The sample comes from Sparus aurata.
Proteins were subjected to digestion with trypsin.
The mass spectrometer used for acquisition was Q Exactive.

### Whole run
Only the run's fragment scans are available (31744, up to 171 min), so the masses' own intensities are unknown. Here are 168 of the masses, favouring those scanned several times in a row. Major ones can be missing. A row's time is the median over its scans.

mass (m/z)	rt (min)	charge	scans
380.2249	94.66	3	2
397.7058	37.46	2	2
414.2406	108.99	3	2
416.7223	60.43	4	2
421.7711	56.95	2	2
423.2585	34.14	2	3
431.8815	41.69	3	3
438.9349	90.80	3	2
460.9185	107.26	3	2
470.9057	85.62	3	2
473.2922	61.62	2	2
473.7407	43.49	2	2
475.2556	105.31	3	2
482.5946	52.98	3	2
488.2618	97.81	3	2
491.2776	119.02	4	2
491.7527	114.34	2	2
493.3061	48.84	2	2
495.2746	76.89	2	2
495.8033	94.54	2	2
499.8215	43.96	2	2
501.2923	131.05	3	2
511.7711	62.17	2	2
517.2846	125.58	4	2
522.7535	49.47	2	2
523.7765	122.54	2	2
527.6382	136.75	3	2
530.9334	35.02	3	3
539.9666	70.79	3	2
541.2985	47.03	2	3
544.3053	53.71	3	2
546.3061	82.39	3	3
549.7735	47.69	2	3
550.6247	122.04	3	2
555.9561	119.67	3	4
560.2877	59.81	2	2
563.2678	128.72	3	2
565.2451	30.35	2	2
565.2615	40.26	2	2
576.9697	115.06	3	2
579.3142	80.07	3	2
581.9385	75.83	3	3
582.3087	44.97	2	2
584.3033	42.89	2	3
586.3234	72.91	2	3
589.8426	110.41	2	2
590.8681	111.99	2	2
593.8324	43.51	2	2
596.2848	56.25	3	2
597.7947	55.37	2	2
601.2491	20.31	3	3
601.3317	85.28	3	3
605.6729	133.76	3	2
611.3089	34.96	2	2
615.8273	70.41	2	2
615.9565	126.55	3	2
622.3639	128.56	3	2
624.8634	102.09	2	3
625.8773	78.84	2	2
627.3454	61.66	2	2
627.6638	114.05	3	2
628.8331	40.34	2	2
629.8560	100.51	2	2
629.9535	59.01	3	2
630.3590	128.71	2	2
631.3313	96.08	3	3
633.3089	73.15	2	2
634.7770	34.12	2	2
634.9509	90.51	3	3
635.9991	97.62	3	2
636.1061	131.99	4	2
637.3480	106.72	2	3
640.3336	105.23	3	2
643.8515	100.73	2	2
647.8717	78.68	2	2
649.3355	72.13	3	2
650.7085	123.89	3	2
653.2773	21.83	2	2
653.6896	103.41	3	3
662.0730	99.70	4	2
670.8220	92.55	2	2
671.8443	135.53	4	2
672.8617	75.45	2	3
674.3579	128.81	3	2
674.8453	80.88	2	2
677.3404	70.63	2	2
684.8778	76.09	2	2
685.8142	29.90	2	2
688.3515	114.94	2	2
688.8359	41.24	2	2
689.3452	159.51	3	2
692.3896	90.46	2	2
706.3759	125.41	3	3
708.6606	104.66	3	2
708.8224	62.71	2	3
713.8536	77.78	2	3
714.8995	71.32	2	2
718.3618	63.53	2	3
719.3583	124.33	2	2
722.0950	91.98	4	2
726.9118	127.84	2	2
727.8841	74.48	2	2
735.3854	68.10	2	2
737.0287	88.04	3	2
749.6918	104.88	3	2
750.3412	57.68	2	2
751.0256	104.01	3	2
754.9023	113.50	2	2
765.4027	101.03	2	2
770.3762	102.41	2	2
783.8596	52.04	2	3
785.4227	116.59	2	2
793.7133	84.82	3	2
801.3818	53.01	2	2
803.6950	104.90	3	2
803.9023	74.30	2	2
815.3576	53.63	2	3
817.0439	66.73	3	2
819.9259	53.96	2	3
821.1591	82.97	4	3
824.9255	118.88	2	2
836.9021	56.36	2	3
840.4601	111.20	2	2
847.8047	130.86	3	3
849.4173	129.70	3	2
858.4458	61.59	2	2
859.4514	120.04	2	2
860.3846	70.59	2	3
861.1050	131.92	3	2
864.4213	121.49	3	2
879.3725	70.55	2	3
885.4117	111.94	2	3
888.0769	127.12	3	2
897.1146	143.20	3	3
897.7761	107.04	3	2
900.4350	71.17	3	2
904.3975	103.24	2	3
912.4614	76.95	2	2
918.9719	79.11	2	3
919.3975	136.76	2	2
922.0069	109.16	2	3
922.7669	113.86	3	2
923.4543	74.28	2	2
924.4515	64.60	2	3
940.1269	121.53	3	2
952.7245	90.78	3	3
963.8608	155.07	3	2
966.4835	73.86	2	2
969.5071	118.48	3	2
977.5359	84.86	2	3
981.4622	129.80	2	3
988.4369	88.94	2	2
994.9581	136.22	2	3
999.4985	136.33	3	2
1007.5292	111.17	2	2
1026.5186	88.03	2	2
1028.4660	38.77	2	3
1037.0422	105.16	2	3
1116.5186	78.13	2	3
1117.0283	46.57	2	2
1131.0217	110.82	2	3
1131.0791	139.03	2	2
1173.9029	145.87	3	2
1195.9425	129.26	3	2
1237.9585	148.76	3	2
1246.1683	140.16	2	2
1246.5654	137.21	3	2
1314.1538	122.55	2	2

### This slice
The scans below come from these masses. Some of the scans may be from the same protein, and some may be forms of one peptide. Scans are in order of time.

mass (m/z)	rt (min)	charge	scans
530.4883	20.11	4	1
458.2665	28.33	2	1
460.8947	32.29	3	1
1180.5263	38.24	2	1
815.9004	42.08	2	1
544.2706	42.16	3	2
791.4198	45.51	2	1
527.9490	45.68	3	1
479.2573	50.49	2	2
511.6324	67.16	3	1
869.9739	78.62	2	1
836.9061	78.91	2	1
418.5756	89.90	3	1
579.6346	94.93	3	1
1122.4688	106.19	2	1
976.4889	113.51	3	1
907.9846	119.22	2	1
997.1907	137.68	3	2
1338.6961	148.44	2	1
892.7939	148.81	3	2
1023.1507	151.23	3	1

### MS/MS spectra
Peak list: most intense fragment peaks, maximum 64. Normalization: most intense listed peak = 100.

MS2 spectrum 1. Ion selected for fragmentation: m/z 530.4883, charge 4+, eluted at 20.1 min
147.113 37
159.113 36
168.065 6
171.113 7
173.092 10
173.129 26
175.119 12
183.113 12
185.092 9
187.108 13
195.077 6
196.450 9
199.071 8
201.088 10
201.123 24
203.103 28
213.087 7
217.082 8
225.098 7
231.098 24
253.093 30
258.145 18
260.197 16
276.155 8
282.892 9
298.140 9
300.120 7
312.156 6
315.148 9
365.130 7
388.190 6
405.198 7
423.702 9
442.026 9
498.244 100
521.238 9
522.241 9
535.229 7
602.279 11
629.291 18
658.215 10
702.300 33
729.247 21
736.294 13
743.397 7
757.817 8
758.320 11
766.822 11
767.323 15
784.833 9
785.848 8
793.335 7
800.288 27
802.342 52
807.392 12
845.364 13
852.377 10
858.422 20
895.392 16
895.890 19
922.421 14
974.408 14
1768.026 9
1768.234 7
Matched peaks:
y1 +K: 147.113
y2 +E: 276.155
y3 +E: 405.198
y3^2: 203.103
y5 +SH: 629.291
y5^2: 315.148
y7 +TD: 845.364
y8 +E: 974.408
y12^2: 702.300
y13^2 +E: 766.822
y14^2 +A: 802.342
y14^3: 535.229
y16^2 +SV: 895.392
b2 +VT: 201.123
y2-H2O: 258.145
y13-H2O^2: 757.817
y14-H2O^2: 793.335
b2-H2O: 183.113
b3-H2O: 312.156
a2: 173.129
y13-H2O^2+i: 758.320
y13^2+i: 767.323
y16^2+i: 895.890
First choice: VTESVAEGEDKETDSHEEK
Posterior probability: 99%
Protein: Formin binding protein 4 (FNBP4, A0A671TXS0)

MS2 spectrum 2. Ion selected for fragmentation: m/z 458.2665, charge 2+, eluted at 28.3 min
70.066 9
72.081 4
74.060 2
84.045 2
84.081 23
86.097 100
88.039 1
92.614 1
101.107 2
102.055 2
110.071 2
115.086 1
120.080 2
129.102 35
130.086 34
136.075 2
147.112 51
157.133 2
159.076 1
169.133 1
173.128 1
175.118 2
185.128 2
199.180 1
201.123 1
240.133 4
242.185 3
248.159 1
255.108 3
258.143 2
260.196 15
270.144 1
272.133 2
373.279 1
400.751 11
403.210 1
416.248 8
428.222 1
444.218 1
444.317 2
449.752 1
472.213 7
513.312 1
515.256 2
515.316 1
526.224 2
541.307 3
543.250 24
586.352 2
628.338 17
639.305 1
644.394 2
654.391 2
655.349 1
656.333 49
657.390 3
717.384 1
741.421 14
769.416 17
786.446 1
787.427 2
Matched peaks:
y1 +K: 147.112
y2 +L: 260.196
y3 +L: 373.279
y4 +A: 444.317
y6 +AE: 644.394
y7^2 +R: 400.751
b2 +DR: 272.133
b4 +AE: 472.213
b5 +A: 543.250
b6 +L: 656.333
b7 +L: 769.416
y1-H2O: 129.102
y1-NH3: 130.086
y2-H2O: 242.185
b2-NH3: 255.108
b5-NH3: 526.224
b6-NH3: 639.305
a1: 88.039
a4: 444.218
a5: 515.256
a6: 628.338
a7: 741.421
parent-NH3^2: 449.752
AL-CO internal: 157.133
AL internal: 185.128
RAEA internal: 428.222
imm. E-H2O: 84.045
imm. K-NH3: 84.081
imm. L/I: 86.097
imm. K: 101.107
imm. E: 102.055
First choice: DRAEALLK
Posterior probability: 99%
Protein: Transketolase (TKTL2, A0A671UQV0)

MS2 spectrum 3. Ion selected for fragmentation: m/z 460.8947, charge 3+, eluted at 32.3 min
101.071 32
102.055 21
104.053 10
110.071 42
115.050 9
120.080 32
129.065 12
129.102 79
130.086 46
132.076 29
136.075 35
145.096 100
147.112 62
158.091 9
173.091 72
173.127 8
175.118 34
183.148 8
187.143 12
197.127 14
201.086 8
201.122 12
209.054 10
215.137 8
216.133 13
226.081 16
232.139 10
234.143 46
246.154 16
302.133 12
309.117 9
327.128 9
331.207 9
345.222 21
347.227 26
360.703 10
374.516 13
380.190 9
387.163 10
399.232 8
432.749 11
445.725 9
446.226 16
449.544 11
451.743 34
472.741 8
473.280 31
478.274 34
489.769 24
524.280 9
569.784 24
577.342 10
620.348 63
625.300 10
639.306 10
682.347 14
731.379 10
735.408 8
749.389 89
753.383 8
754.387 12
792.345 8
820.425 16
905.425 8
Matched peaks:
y1 +K: 147.112
y2 +S: 234.143
y3 +L: 347.227
y7^2: 432.749
y8^2 +N: 489.769
y9^2 +C[Carbamidomethyl]: 569.784
y9^3: 380.190
y1-H2O: 129.102
y1-NH3: 130.086
y2-H2O: 216.133
y4-NH3^2: 215.137
y10-NH3^2: 625.300
b2-NH3: 226.081
imm. Q: 101.071
imm. F: 120.080
First choice: NQC[Carbamidomethyl]NDRFVLSK
Posterior probability: 99%
Protein: Transketolase (TKTL2, A0A671UQV0)

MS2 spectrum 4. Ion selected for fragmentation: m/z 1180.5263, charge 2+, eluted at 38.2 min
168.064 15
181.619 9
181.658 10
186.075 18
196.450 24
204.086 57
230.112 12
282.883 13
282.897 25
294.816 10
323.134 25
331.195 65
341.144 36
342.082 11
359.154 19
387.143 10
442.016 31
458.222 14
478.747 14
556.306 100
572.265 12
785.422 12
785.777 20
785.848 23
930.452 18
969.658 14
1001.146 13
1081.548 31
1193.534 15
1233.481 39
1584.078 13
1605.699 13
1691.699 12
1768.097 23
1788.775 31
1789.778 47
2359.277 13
Matched peaks:
y3 +PSK: 331.195
y5 +PQ: 556.306
y18: 1788.775
b3 +ETQ: 359.154
b4 +V: 458.222
b5 +N: 572.265
b3-H2O: 341.144
y18+i: 1789.778
First choice: ETQVNPSSGGSTSNDDLDPQPSK
Posterior probability: 60%
Protein: Proline rich mitotic checkpoint control factor (PRCC, A0A671VWI3), if the peptide is right

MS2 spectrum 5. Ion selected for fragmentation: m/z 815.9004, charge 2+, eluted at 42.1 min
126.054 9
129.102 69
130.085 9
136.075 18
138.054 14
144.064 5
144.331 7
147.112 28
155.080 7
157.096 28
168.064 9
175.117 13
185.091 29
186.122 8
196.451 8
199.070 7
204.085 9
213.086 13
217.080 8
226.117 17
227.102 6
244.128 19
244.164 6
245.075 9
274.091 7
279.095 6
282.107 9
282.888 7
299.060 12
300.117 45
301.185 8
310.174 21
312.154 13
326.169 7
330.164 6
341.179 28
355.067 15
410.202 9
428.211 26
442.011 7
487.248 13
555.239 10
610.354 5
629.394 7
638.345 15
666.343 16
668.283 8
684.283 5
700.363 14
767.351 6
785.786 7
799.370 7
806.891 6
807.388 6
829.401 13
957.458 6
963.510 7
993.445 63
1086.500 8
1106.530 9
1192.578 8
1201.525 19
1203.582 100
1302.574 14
Matched peaks:
y1 +K: 147.112
y2 +Y: 310.174
y5 +NDE: 668.283
y6 +V: 767.351
y8 +PE: 993.445
y9 +L: 1106.530
y10 +P: 1203.582
y11^2 +K: 666.343
b2 +SP: 185.091
b3 +D: 300.117
b4 +K: 428.211
b6 +PL: 638.345
b9 +PEV: 963.510
b11 +ND: 1192.578
y1-H2O: 129.102
y1-NH3: 130.085
b3-H2O: 282.107
b4-H2O: 410.202
a2: 157.096
a6: 610.354
parent-H2O^2: 806.891
parent-NH3^2: 807.388
PD internal: 213.086
PE internal: 227.102
DK internal: 244.128
DE internal: 245.075
PEV internal: 326.169
PDK internal: 341.179
PEVND internal: 555.239
PEVNDE internal: 684.283
imm. Y: 136.075
First choice: SPDKPLPEVNDEYK
Posterior probability: 99%
Protein: Small RNA binding exonuclease protection factor La (SSB, A0A671YSQ5)
Apparently also in the isolation window: DTLTDEQEGGVGEGPK [z=2] - b2 217.080, y2 244.164, y3 301.185, b3 330.164, y5 487.248, y8 700.363, y9 829.401, y10 957.458, y11 1086.500, y12 1201.525, y13 1302.574

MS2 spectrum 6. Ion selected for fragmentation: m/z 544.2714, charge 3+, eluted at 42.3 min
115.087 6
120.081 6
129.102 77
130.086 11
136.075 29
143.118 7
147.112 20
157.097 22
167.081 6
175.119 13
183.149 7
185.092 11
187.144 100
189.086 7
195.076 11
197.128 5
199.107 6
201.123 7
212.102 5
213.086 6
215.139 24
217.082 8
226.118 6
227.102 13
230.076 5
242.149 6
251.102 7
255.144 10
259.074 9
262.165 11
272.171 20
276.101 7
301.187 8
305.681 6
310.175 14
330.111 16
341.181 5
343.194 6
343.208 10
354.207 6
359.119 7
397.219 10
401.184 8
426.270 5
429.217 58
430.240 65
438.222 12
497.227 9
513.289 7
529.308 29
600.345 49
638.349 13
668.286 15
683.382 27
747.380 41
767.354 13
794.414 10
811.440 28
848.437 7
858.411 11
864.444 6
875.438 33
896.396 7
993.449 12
The same neutral mass as scan 5, at another charge and at about the same time. Shared peaks include scan 5's b2, b6, y1, y2, y5, y6 and y8.
Matched peaks:
y1 +K: 147.112
y2 +Y: 310.175
y5 +NDE: 668.286
y6 +V: 767.354
y7 +E: 896.396
y8 +P: 993.449
y8^2: 497.227
b2 +SP: 185.092
b6: 638.349
b8 +PE: 864.444
y1-H2O: 129.102
y1-NH3: 130.086
b2-H2O: 167.081
a2: 157.097
imm. Y: 136.075
First choice: SPDKPLPEVNDEYK
Posterior probability: 99%
Protein: Small RNA binding exonuclease protection factor La (SSB, A0A671YSQ5)

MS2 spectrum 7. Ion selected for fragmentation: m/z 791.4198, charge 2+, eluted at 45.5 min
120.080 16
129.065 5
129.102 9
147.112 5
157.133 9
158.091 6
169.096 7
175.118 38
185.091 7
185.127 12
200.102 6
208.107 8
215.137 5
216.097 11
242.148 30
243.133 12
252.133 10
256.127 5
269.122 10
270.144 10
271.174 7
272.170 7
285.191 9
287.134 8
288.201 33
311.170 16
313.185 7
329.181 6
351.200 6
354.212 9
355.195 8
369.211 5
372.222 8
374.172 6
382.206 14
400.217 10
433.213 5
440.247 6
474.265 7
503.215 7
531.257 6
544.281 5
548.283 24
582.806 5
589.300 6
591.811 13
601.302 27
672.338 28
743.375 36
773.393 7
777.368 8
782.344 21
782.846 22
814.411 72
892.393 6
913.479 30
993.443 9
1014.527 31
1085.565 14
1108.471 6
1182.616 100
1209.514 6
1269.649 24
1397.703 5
Matched peaks:
y1 +R: 175.118
y2 +P: 272.170
y6: 544.281
y7 +G: 601.302
y8 +A: 672.338
y9 +A: 743.375
y10 +A: 814.411
y11 +V: 913.479
y12 +T: 1014.527
y13 +A: 1085.565
y14 +P: 1182.616
y14^2: 591.811
y15 +S: 1269.649
y17 +GA: 1397.703
b2 +LA: 185.127
b3 +G: 242.148
b4 +A: 313.185
b5 +S: 400.217
y1-NH3: 158.091
y14-H2O^2: 582.806
b5-H2O: 382.206
a2: 157.133
a4: 285.191
a5: 372.222
AG internal: 129.065
PA internal: 169.096
SP internal: 185.091
AGA internal: 200.102
GAS internal: 216.097
PAT-H2O internal: 252.133
ASP internal: 256.127
PAT internal: 270.144
AGAS internal: 287.134
PATV internal: 369.211
PATVA internal: 440.247
First choice: LAGASPATVAAAGGGASPR
Posterior probability: 99%
Protein: Protein flightless-1 homolog (FLII, A0A671WMV3)

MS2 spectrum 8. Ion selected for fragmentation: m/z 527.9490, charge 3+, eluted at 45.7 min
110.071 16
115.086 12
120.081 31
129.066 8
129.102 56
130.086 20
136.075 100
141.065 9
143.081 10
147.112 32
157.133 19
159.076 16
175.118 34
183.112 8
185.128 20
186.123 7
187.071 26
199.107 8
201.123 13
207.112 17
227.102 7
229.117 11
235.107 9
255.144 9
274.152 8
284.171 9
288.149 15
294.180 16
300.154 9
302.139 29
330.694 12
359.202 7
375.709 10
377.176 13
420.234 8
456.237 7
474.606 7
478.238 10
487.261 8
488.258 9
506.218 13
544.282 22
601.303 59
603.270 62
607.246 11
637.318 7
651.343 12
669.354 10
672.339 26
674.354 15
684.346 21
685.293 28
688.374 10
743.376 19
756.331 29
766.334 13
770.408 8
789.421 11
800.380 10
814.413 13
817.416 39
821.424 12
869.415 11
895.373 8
Same neutral mass as scan 7, in a different charge state and at about the same time. The peaks in common include scan 7's b2, y1, y6, y7, y8, y9 and y10.
Matched peaks:
y1 +R: 175.118
y3 +SP: 359.202
y5 +GA: 487.261
y6 +G: 544.282
y7 +G: 601.303
y8 +A: 672.339
y9 +A: 743.376
y10 +A: 814.413
b2 +LA: 185.128
b8: 669.354
y2-NH3: 255.144
y4-NH3^2: 207.112
b8-H2O: 651.343
a2: 157.133
First choice: LAGASPATVAAAGGGASPR
Posterior probability: 99%
Protein: Protein flightless-1 homolog (FLII, A0A671WMV3)

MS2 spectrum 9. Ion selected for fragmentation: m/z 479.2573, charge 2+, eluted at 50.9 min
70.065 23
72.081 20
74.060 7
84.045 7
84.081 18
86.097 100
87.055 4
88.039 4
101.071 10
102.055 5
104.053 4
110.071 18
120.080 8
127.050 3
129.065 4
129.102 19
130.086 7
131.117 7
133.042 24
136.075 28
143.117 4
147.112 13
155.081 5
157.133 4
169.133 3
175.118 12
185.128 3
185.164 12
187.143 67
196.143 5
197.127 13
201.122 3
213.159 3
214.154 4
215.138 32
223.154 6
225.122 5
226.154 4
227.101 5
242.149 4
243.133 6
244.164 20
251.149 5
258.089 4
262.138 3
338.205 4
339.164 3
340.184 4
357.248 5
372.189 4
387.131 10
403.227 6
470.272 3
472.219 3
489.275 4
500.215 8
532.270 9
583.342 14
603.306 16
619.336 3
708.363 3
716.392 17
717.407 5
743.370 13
Matched peaks:
y1 +K: 147.112
y2 +P: 244.164
y3 +L: 357.248
y5 +PE: 583.342
y6 +C[Carbamidomethyl]: 743.370
y6^2: 372.189
b2 +TL: 215.138
b4 +C[Carbamidomethyl]P: 472.219
y1-H2O: 129.102
y1-NH3: 130.086
y2-H2O: 226.154
b2-H2O: 197.127
a1: 74.060
a2: 187.143
EL-H2O internal: 225.122
PE internal: 227.101
EL internal: 243.133
C[Carbamidomethyl]P internal: 258.089
PEL internal: 340.184
C[Carbamidomethyl]PE internal: 387.131
LC[Carbamidomethyl]PE internal: 500.215
imm. P: 70.065
imm. E-H2O: 84.045
imm. K-NH3: 84.081
imm. L/I: 86.097
imm. E: 102.055
imm. C(cam): 133.042
First choice: TLC[Carbamidomethyl]PELPK
Posterior probability: 99%
Protein: Transketolase (TKTL2, A0A671UQV0)

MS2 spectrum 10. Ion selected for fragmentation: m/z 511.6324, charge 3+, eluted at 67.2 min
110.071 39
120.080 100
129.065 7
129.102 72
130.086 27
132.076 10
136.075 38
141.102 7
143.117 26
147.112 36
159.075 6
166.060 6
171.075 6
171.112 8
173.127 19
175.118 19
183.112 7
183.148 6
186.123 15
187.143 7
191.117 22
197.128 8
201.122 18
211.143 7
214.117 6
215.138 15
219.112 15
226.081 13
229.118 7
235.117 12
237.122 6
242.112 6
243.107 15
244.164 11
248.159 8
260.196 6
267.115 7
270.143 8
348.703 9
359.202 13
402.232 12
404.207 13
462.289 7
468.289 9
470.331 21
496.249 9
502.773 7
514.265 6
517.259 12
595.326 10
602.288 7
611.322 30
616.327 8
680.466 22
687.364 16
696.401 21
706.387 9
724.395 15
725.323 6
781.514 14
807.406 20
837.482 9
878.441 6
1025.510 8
Matched peaks:
y1 +K: 147.112
y2 +T: 248.159
y4 +TL: 462.289
y6 +PH: 696.401
y6^2: 348.703
b6: 724.395
b7 +I: 837.482
y1-H2O: 129.102
y1-NH3: 130.086
b4-H2O: 496.249
b6-H2O: 706.387
a2: 215.138
imm. H: 110.071
First choice: ELDRPLIPHTLTK
Posterior probability: 99%
Protein: Proline rich mitotic checkpoint control factor (PRCC, A0A671VWI3)

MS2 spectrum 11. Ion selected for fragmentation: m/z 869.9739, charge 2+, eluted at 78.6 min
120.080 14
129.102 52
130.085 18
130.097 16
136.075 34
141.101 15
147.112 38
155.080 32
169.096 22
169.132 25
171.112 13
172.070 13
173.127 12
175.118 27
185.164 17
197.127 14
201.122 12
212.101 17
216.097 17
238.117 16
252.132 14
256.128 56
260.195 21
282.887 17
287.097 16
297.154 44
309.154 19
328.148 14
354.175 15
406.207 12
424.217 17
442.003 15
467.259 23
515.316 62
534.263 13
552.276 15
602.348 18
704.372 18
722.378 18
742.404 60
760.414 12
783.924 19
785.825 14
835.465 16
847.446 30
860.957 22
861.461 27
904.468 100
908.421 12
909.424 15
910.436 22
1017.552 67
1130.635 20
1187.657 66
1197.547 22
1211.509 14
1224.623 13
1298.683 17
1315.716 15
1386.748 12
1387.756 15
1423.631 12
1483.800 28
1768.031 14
Matched peaks:
y1 +K: 147.112
y2 +I: 260.195
y5 +PSA: 515.316
y6 +S: 602.348
y8 +SA: 760.414
y9 +S: 847.446
y10 +G: 904.468
y11 +L: 1017.552
y12 +L: 1130.635
y13 +G: 1187.657
y14 +Q: 1315.716
y15 +A: 1386.748
y16 +P: 1483.800
y16^2: 742.404
b2 +PG: 155.080
b3 +T: 256.128
b5 +PA: 424.217
b6 +Q: 552.276
b8 +GL: 722.378
b9 +L: 835.465
b14: 1224.623
y1-H2O: 129.102
y1-NH3: 130.085
y14-NH3: 1298.683
y17-H2O^2: 783.924
b3-H2O: 238.117
b5-H2O: 406.207
b6-H2O: 534.263
b8-H2O: 704.372
parent-H2O^2: 860.957
PA-CO internal: 141.101
PA internal: 169.096
GL internal: 171.112
PAQ internal: 297.154
PAQG internal: 354.175
PAQGL internal: 467.259
parent-H2O^2+i: 861.461
y15+i: 1387.756
First choice: PGTPAQGLLGSSASPSAIK
Posterior probability: 99%
Protein: Proline rich mitotic checkpoint control factor (PRCC, A0A671VWI3)

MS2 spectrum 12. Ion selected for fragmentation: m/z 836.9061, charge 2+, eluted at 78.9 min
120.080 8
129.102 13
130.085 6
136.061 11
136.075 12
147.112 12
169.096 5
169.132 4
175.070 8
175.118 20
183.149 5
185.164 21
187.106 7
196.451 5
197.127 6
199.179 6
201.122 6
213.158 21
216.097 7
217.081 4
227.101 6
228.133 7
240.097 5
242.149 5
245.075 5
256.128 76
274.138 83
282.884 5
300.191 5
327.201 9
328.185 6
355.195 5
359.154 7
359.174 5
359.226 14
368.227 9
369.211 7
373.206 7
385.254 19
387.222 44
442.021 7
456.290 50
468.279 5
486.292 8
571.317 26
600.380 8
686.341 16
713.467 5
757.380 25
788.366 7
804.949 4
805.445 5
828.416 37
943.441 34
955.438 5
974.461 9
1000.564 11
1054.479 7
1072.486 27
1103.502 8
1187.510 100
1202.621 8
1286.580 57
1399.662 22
Matched peaks:
y1 +R: 175.118
y3 +PL: 385.254
y4 +A: 456.290
y5 +D: 571.317
y6 +D: 686.341
y7 +A: 757.380
y8 +A: 828.416
y9 +D: 943.441
y10 +E: 1072.486
y11 +D: 1187.510
y12 +V: 1286.580
y13 +L: 1399.662
b2 +SS: 175.070
b3 +V: 274.138
b4 +L: 387.222
b5 +V: 486.292
y3-NH3: 368.227
y10-H2O: 1054.479
b3-H2O: 256.128
b4-H2O: 369.211
b5-H2O: 468.279
a4: 359.226
AP internal: 169.096
VL-CO internal: 185.164
SV internal: 187.106
VL internal: 213.158
DE-CO internal: 217.081
DE internal: 245.075
SVL internal: 300.191
LVD internal: 328.185
First choice: SSVLVDEDAADDAPLR
Posterior probability: 99%
Protein: PH and SEC7 domain-containing protein 3-like (LOC115592823, A0A671YNU8)

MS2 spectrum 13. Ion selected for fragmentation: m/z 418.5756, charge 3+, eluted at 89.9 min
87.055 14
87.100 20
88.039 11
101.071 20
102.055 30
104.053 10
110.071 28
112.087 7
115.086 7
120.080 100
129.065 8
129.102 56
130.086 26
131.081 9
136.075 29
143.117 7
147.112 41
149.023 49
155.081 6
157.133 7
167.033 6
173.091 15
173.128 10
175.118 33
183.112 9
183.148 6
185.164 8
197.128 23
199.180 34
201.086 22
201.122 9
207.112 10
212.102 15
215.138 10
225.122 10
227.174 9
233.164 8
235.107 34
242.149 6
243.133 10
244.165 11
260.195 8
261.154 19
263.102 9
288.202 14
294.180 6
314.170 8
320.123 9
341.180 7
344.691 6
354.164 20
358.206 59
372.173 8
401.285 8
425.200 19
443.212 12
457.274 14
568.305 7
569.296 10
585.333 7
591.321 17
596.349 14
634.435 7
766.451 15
Matched peaks:
y1 +K: 147.112
y2 +N: 261.154
y2^2: 131.081
y3 +P: 358.206
y4 +V: 457.274
y5 +Q: 585.333
b2 +EL: 243.133
b3 +E: 372.173
b4 +A: 443.212
y1-H2O: 129.102
y1-NH3: 130.086
y3-NH3: 341.180
y5-NH3: 568.305
b2-H2O: 225.122
b3-H2O: 354.164
b4-H2O: 425.200
a1: 102.055
a2: 215.138
LEA internal: 314.170
imm. N: 87.055
imm. Q: 101.071
First choice: ELEALIQVPNK
Posterior probability: 99%
Protein: Transketolase (TKTL2, A0A671UQV0)

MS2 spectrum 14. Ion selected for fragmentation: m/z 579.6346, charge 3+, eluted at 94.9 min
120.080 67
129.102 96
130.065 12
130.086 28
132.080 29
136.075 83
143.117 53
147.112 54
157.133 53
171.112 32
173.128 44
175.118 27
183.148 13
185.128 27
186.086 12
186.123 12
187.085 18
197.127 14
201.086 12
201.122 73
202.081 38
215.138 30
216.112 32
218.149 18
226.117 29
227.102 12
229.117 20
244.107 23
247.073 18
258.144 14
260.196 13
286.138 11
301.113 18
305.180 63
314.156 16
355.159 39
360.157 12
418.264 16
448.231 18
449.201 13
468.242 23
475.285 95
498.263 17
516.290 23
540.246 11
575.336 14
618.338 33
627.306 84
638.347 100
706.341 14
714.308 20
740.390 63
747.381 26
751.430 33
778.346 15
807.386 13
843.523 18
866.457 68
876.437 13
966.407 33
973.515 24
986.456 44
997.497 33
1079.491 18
Matched peaks:
y1 +K: 147.112
y2 +A: 218.149
y3 +S: 305.180
y4 +I: 418.264
y5 +G: 475.285
y6 +Y: 638.347
y7 +L: 751.430
y8 +D: 866.457
y9 +M: 997.497
b5: 498.263
b6 +E: 627.306
b6^2: 314.156
b7 +L: 740.390
b9 +MD: 986.456
y1-H2O: 129.102
y1-NH3: 130.086
y2-NH3: 201.122
GI-CO internal: 143.117
GI internal: 171.112
GK internal: 186.123
PQ internal: 226.117
DL internal: 229.117
MD internal: 247.073
GIS internal: 258.144
PQE internal: 355.159
LMD internal: 360.157
DLYG internal: 449.201
PQEL internal: 468.242
PQELMD internal: 714.308
imm. Y: 136.075
First choice: SGKPQELMDLYGISAK
Posterior probability: 99%
Protein: Transketolase (TKTL2, A0A671UQV0)

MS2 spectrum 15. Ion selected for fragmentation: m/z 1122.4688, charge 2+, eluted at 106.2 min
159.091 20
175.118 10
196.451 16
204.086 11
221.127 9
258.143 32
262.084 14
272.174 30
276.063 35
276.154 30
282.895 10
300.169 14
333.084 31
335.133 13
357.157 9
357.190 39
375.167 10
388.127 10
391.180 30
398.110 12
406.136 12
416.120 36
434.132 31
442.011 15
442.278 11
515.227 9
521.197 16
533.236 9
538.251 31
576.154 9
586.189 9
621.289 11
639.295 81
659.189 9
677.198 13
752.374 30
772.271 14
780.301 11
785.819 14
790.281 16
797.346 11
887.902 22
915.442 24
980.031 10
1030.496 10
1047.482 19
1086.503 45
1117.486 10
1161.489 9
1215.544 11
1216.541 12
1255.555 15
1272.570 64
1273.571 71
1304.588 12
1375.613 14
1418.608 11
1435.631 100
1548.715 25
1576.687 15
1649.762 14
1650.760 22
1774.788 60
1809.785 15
Matched peaks: nothing assigned
First choice: unidentified

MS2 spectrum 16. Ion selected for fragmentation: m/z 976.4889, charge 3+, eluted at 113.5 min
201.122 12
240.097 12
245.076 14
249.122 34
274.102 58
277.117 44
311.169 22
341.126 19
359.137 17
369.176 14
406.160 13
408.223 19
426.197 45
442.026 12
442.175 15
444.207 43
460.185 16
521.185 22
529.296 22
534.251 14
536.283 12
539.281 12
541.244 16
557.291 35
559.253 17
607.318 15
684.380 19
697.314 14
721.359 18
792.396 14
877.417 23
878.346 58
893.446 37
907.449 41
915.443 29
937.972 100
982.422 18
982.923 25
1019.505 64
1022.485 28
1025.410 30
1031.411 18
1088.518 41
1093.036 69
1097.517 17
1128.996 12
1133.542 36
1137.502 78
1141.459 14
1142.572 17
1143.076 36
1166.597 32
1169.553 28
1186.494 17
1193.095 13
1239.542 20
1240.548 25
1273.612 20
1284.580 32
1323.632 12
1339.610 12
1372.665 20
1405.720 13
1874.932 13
Matched peaks:
y13: 1405.720
y18: 1874.932
y18^2: 937.972
y19^2 +Y: 1019.505
y20^2 +F: 1093.036
y21^2 +V: 1142.572
y22^2 +T: 1193.095
y24^2 +TC[Carbamidomethyl]: 1323.632
y21^2+i: 1143.076
First choice: AIPTC[Carbamidomethyl]TVFYPSDAVSTERAVELSANTK
Posterior probability: 90%
Protein: Transketolase (TKTL2, A0A671UQV0)

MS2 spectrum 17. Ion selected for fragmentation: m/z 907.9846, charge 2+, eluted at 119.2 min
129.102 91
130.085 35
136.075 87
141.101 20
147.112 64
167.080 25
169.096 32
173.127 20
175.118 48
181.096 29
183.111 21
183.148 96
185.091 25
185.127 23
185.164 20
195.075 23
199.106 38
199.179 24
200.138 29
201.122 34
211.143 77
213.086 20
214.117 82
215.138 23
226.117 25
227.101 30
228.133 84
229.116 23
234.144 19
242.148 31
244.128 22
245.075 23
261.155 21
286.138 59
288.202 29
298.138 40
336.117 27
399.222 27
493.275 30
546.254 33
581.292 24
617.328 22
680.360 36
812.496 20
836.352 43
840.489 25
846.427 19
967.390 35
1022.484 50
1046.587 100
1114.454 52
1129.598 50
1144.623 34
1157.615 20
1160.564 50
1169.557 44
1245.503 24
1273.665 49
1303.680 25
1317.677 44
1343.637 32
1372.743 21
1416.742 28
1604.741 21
Matched peaks:
y1 +K: 147.112
y2 +S: 234.144
y6: 680.360
y10: 1046.587
y12 +EQ: 1303.680
b2 +VN: 214.117
y1-H2O: 129.102
y1-NH3: 130.085
y11-NH3: 1157.615
First choice: VNINAEQPGLVFGELSK
Posterior probability: 90%
Protein: HMG box domain containing 4a (HMGXB4, A0A671YMB7)

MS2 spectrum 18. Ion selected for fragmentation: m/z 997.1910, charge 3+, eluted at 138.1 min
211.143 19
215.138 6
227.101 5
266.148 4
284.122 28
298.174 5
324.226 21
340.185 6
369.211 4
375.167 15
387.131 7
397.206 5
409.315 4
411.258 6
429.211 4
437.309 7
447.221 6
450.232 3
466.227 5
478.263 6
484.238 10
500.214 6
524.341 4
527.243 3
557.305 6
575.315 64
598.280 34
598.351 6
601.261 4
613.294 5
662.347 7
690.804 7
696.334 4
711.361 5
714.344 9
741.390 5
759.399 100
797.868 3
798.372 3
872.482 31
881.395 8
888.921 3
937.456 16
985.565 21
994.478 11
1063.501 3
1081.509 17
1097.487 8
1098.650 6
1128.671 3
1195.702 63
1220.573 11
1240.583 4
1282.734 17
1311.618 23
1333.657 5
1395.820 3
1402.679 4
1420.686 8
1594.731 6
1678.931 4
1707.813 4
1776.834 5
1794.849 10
Matched peaks:
y4: 478.263
y5 +P: 575.315
y6 +S: 662.347
y7 +P: 759.399
y8 +L: 872.482
y9 +L: 985.565
y10 +I: 1098.650
y11 +P: 1195.702
y11^2: 598.351
y12 +S: 1282.734
y13 +L: 1395.820
y16 +PAD: 1678.931
b2 +TL: 215.138
b3 +C[Carbamidomethyl]: 375.167
b5 +PE: 601.261
b6 +L: 714.344
b11: 1240.583
b12 +A: 1311.618
b15 +PAD: 1594.731
b15^2: 797.868
b16 +L: 1707.813
b17 +S: 1794.849
y7-H2O: 741.390
b6-H2O: 696.334
b17-H2O: 1776.834
b17-H2O^2: 888.921
b18-H2O^2: 937.456
b19-NH3^2: 994.478
LP internal: 211.143
PE internal: 227.101
PPA internal: 266.148
PAD internal: 284.122
LSP internal: 298.174
PIL internal: 324.226
PEL internal: 340.185
C[Carbamidomethyl]PE internal: 387.131
PADL internal: 397.206
LSPI internal: 411.258
PPAY internal: 429.211
PILL internal: 437.309
PSPPA internal: 450.232
PADLS internal: 484.238
LC[Carbamidomethyl]PE internal: 500.214
PKDDA internal: 527.243
PKDDAA internal: 598.280
PSPPAY internal: 613.294
b15^2+i: 798.372
First choice: TLC[Carbamidomethyl]PELPKDDAAPADLSPILLPSPPAYK
Posterior probability: 99%
Protein: Transketolase (TKTL2, A0A671UQV0)

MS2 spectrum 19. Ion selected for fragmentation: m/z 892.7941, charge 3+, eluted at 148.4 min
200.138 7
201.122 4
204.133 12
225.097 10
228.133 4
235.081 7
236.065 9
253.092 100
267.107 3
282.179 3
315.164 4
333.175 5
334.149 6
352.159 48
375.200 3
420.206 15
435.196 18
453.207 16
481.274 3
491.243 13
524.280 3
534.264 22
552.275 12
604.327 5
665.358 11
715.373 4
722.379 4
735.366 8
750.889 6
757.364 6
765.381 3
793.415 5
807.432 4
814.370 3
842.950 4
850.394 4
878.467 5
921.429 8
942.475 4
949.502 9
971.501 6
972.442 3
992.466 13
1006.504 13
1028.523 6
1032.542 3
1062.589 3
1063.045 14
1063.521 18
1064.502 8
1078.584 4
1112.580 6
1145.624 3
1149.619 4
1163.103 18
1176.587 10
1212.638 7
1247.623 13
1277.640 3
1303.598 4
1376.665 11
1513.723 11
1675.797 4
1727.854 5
Matched peaks:
y2 +GK: 204.133
y3 +E: 333.175
y4 +S: 420.206
y5 +A: 491.243
y6 +L: 604.327
y7 +M: 735.366
y8 +D: 850.394
y9 +A: 921.429
y10 +A: 992.466
y12 +LA: 1176.587
y13 +A: 1247.623
y14 +E: 1376.665
y15 +H: 1513.723
y15^2: 757.364
y17 +TL: 1727.854
y19^2 +GV: 942.475
y21^2 +GA: 1006.504
y22^2 +I: 1063.045
y23^2 +V: 1112.580
y24^2 +T: 1163.103
y25^2 +V: 1212.638
b2 +DH: 253.092
b3 +V: 352.159
b4 +T: 453.207
b5 +V: 552.275
b6 +I: 665.358
b7 +G: 722.379
b8 +A: 793.415
b10 +GV: 949.502
b14^2: 715.373
b15^2 +A: 750.889
b16^2 +L: 807.432
b17^2 +A: 842.950
b18^2 +A: 878.467
b20^2 +AD: 971.501
y3-H2O: 315.164
b2-H2O: 235.081
b3-H2O: 334.149
b4-H2O: 435.196
b5-H2O: 534.264
b11-H2O: 1032.542
b12-H2O: 1145.624
a2: 225.097
a5: 524.280
VT internal: 201.122
AGV internal: 228.133
HE internal: 267.107
First choice: DHVTVIGAGVTLHEALAAADMLASEGK
Posterior probability: 99%
Protein: Transketolase (TKTL2, A0A671UQV0)

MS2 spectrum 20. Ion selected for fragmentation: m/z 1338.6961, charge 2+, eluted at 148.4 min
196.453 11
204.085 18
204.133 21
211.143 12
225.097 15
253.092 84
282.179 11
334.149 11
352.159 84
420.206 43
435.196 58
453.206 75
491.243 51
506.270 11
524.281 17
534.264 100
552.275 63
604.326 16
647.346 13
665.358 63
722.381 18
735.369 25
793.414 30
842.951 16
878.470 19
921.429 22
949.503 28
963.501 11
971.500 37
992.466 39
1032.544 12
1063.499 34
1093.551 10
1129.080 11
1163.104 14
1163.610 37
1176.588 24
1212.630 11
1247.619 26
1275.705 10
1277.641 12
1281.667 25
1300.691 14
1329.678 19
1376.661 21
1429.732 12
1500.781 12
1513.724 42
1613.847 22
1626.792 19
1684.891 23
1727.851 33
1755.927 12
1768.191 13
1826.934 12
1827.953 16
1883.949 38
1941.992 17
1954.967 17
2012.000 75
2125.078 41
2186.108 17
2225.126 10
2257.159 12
The same neutral mass as scan 19, at another charge and at about the same time. Recurring here: that scan's y10, y12, y13, y14, y15, y17, y24^2 and y25^2.
Matched peaks:
y2 +GK: 204.133
y4 +SE: 420.206
y5 +A: 491.243
y6 +L: 604.326
y7 +M: 735.369
y9 +AD: 921.429
y10 +A: 992.466
y11 +A: 1063.499
y12 +L: 1176.588
y13 +A: 1247.619
y14 +E: 1376.661
y15 +H: 1513.724
y16 +L: 1626.792
y17 +T: 1727.851
y18 +V: 1826.934
y19 +G: 1883.949
y20 +A: 1954.967
y21 +G: 2012.000
y22 +I: 2125.078
y24^2 +TV: 1163.104
y25^2 +V: 1212.630
b2 +DH: 253.092
b3 +V: 352.159
b4 +T: 453.206
b5 +V: 552.275
b6 +I: 665.358
b7 +G: 722.381
b8 +A: 793.414
b10 +GV: 949.503
b13 +TLH: 1300.691
b14 +E: 1429.732
b15 +A: 1500.781
b16 +L: 1613.847
b17 +A: 1684.891
b17^2: 842.951
b18 +A: 1755.927
b18^2: 878.470
b20 +AD: 1941.992
b20^2: 971.500
b22 +ML: 2186.108
b22^2: 1093.551
b23 +A: 2257.159
b23^2: 1129.080
b3-H2O: 334.149
b4-H2O: 435.196
b5-H2O: 534.264
b6-H2O: 647.346
b11-H2O: 1032.544
a2: 225.097
a5: 524.281
parent-H2O^2: 1329.678
y24^2+i: 1163.610
First choice: DHVTVIGAGVTLHEALAAADMLASEGK
Posterior probability: 90%
Protein: Transketolase (TKTL2, A0A671UQV0)

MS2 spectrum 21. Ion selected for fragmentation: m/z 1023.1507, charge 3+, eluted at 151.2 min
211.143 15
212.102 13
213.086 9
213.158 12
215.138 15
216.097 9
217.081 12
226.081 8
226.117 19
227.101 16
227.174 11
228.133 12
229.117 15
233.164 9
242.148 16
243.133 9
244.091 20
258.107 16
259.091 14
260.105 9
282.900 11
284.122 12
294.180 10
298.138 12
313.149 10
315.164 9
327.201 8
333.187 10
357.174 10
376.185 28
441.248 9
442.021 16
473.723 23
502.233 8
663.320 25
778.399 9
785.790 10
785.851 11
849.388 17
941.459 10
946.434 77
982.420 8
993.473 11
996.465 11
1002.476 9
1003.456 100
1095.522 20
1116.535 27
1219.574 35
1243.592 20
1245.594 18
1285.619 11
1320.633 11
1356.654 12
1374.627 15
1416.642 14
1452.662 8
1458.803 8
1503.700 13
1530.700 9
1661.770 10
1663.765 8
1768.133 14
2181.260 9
Matched peaks:
y3 +ASR: 333.187
y6 +AC[Carbamidomethyl]V: 663.320
y8 +GE: 849.388
y9 +P: 946.434
y9^2: 473.723
y10 +G: 1003.456
y10^2: 502.233
y11 +L: 1116.535
y12 +E: 1245.594
y13 +E: 1374.627
b2 +DL: 229.117
b3-H2O: 298.138
GPG internal: 212.102
GEA internal: 258.107
PGE internal: 284.122
First choice: DLSQSYSAQVMQLIEEELGPGEAC[Carbamidomethyl]VASR
Posterior probability: 90%
Protein: Tripartite motif containing 107 (trim107, A0A671XLB0)

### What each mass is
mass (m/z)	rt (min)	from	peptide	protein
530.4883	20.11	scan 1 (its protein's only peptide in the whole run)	VTESVAEGEDKETDSHEEK	FNBP4 (rests on one peptide)
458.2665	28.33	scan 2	DRAEALLK	TKTL2
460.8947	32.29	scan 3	NQC[Carbamidomethyl]NDRFVLSK	TKTL2
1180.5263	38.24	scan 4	ETQVNPSSGGSTSNDDLDPQPSK (uncertain)	PRCC, if the peptide is right
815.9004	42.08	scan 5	SPDKPLPEVNDEYK	SSB
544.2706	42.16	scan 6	SPDKPLPEVNDEYK	SSB
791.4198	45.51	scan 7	LAGASPATVAAAGGGASPR	FLII
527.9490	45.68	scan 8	LAGASPATVAAAGGGASPR	FLII
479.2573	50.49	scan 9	TLC[Carbamidomethyl]PELPK	TKTL2
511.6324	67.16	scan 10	ELDRPLIPHTLTK	PRCC
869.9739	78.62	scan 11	PGTPAQGLLGSSASPSAIK	PRCC
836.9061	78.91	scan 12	SSVLVDEDAADDAPLR	PH and SEC7 domain-containing protein 3-like (A0A671YNU8)
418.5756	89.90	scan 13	ELEALIQVPNK	TKTL2
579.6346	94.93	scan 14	SGKPQELMDLYGISAK	TKTL2
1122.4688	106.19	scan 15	unknown	-
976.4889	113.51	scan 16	AIPTC[Carbamidomethyl]TVFYPSDAVSTERAVELSANTK	TKTL2
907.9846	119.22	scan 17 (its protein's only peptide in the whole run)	VNINAEQPGLVFGELSK	HMGXB4 (rests on one peptide)
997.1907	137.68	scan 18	TLC[Carbamidomethyl]PELPKDDAAPADLSPILLPSPPAYK	TKTL2
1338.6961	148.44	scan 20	DHVTVIGAGVTLHEALAAADMLASEGK	TKTL2
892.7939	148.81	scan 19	DHVTVIGAGVTLHEALAAADMLASEGK	TKTL2
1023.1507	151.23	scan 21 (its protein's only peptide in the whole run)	DLSQSYSAQVMQLIEEELGPGEAC[Carbamidomethyl]VASR	trim107 (rests on one peptide)

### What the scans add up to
- Scans 2, 3, 9, 13, 14, 16, 18, 19 and 20: 8 peptides of Transketolase (TKTL2, A0A671UQV0). These scans cover residues 65-75, 268-314, 443-469, 505-531 and 599-614 of its 626 residues.
- Scans 10 and 11: 2 peptides of Proline rich mitotic checkpoint control factor (PRCC, A0A671VWI3). These scans cover residues 139-151 and 160-178 of its 412 residues. Scan 4 may belong here too.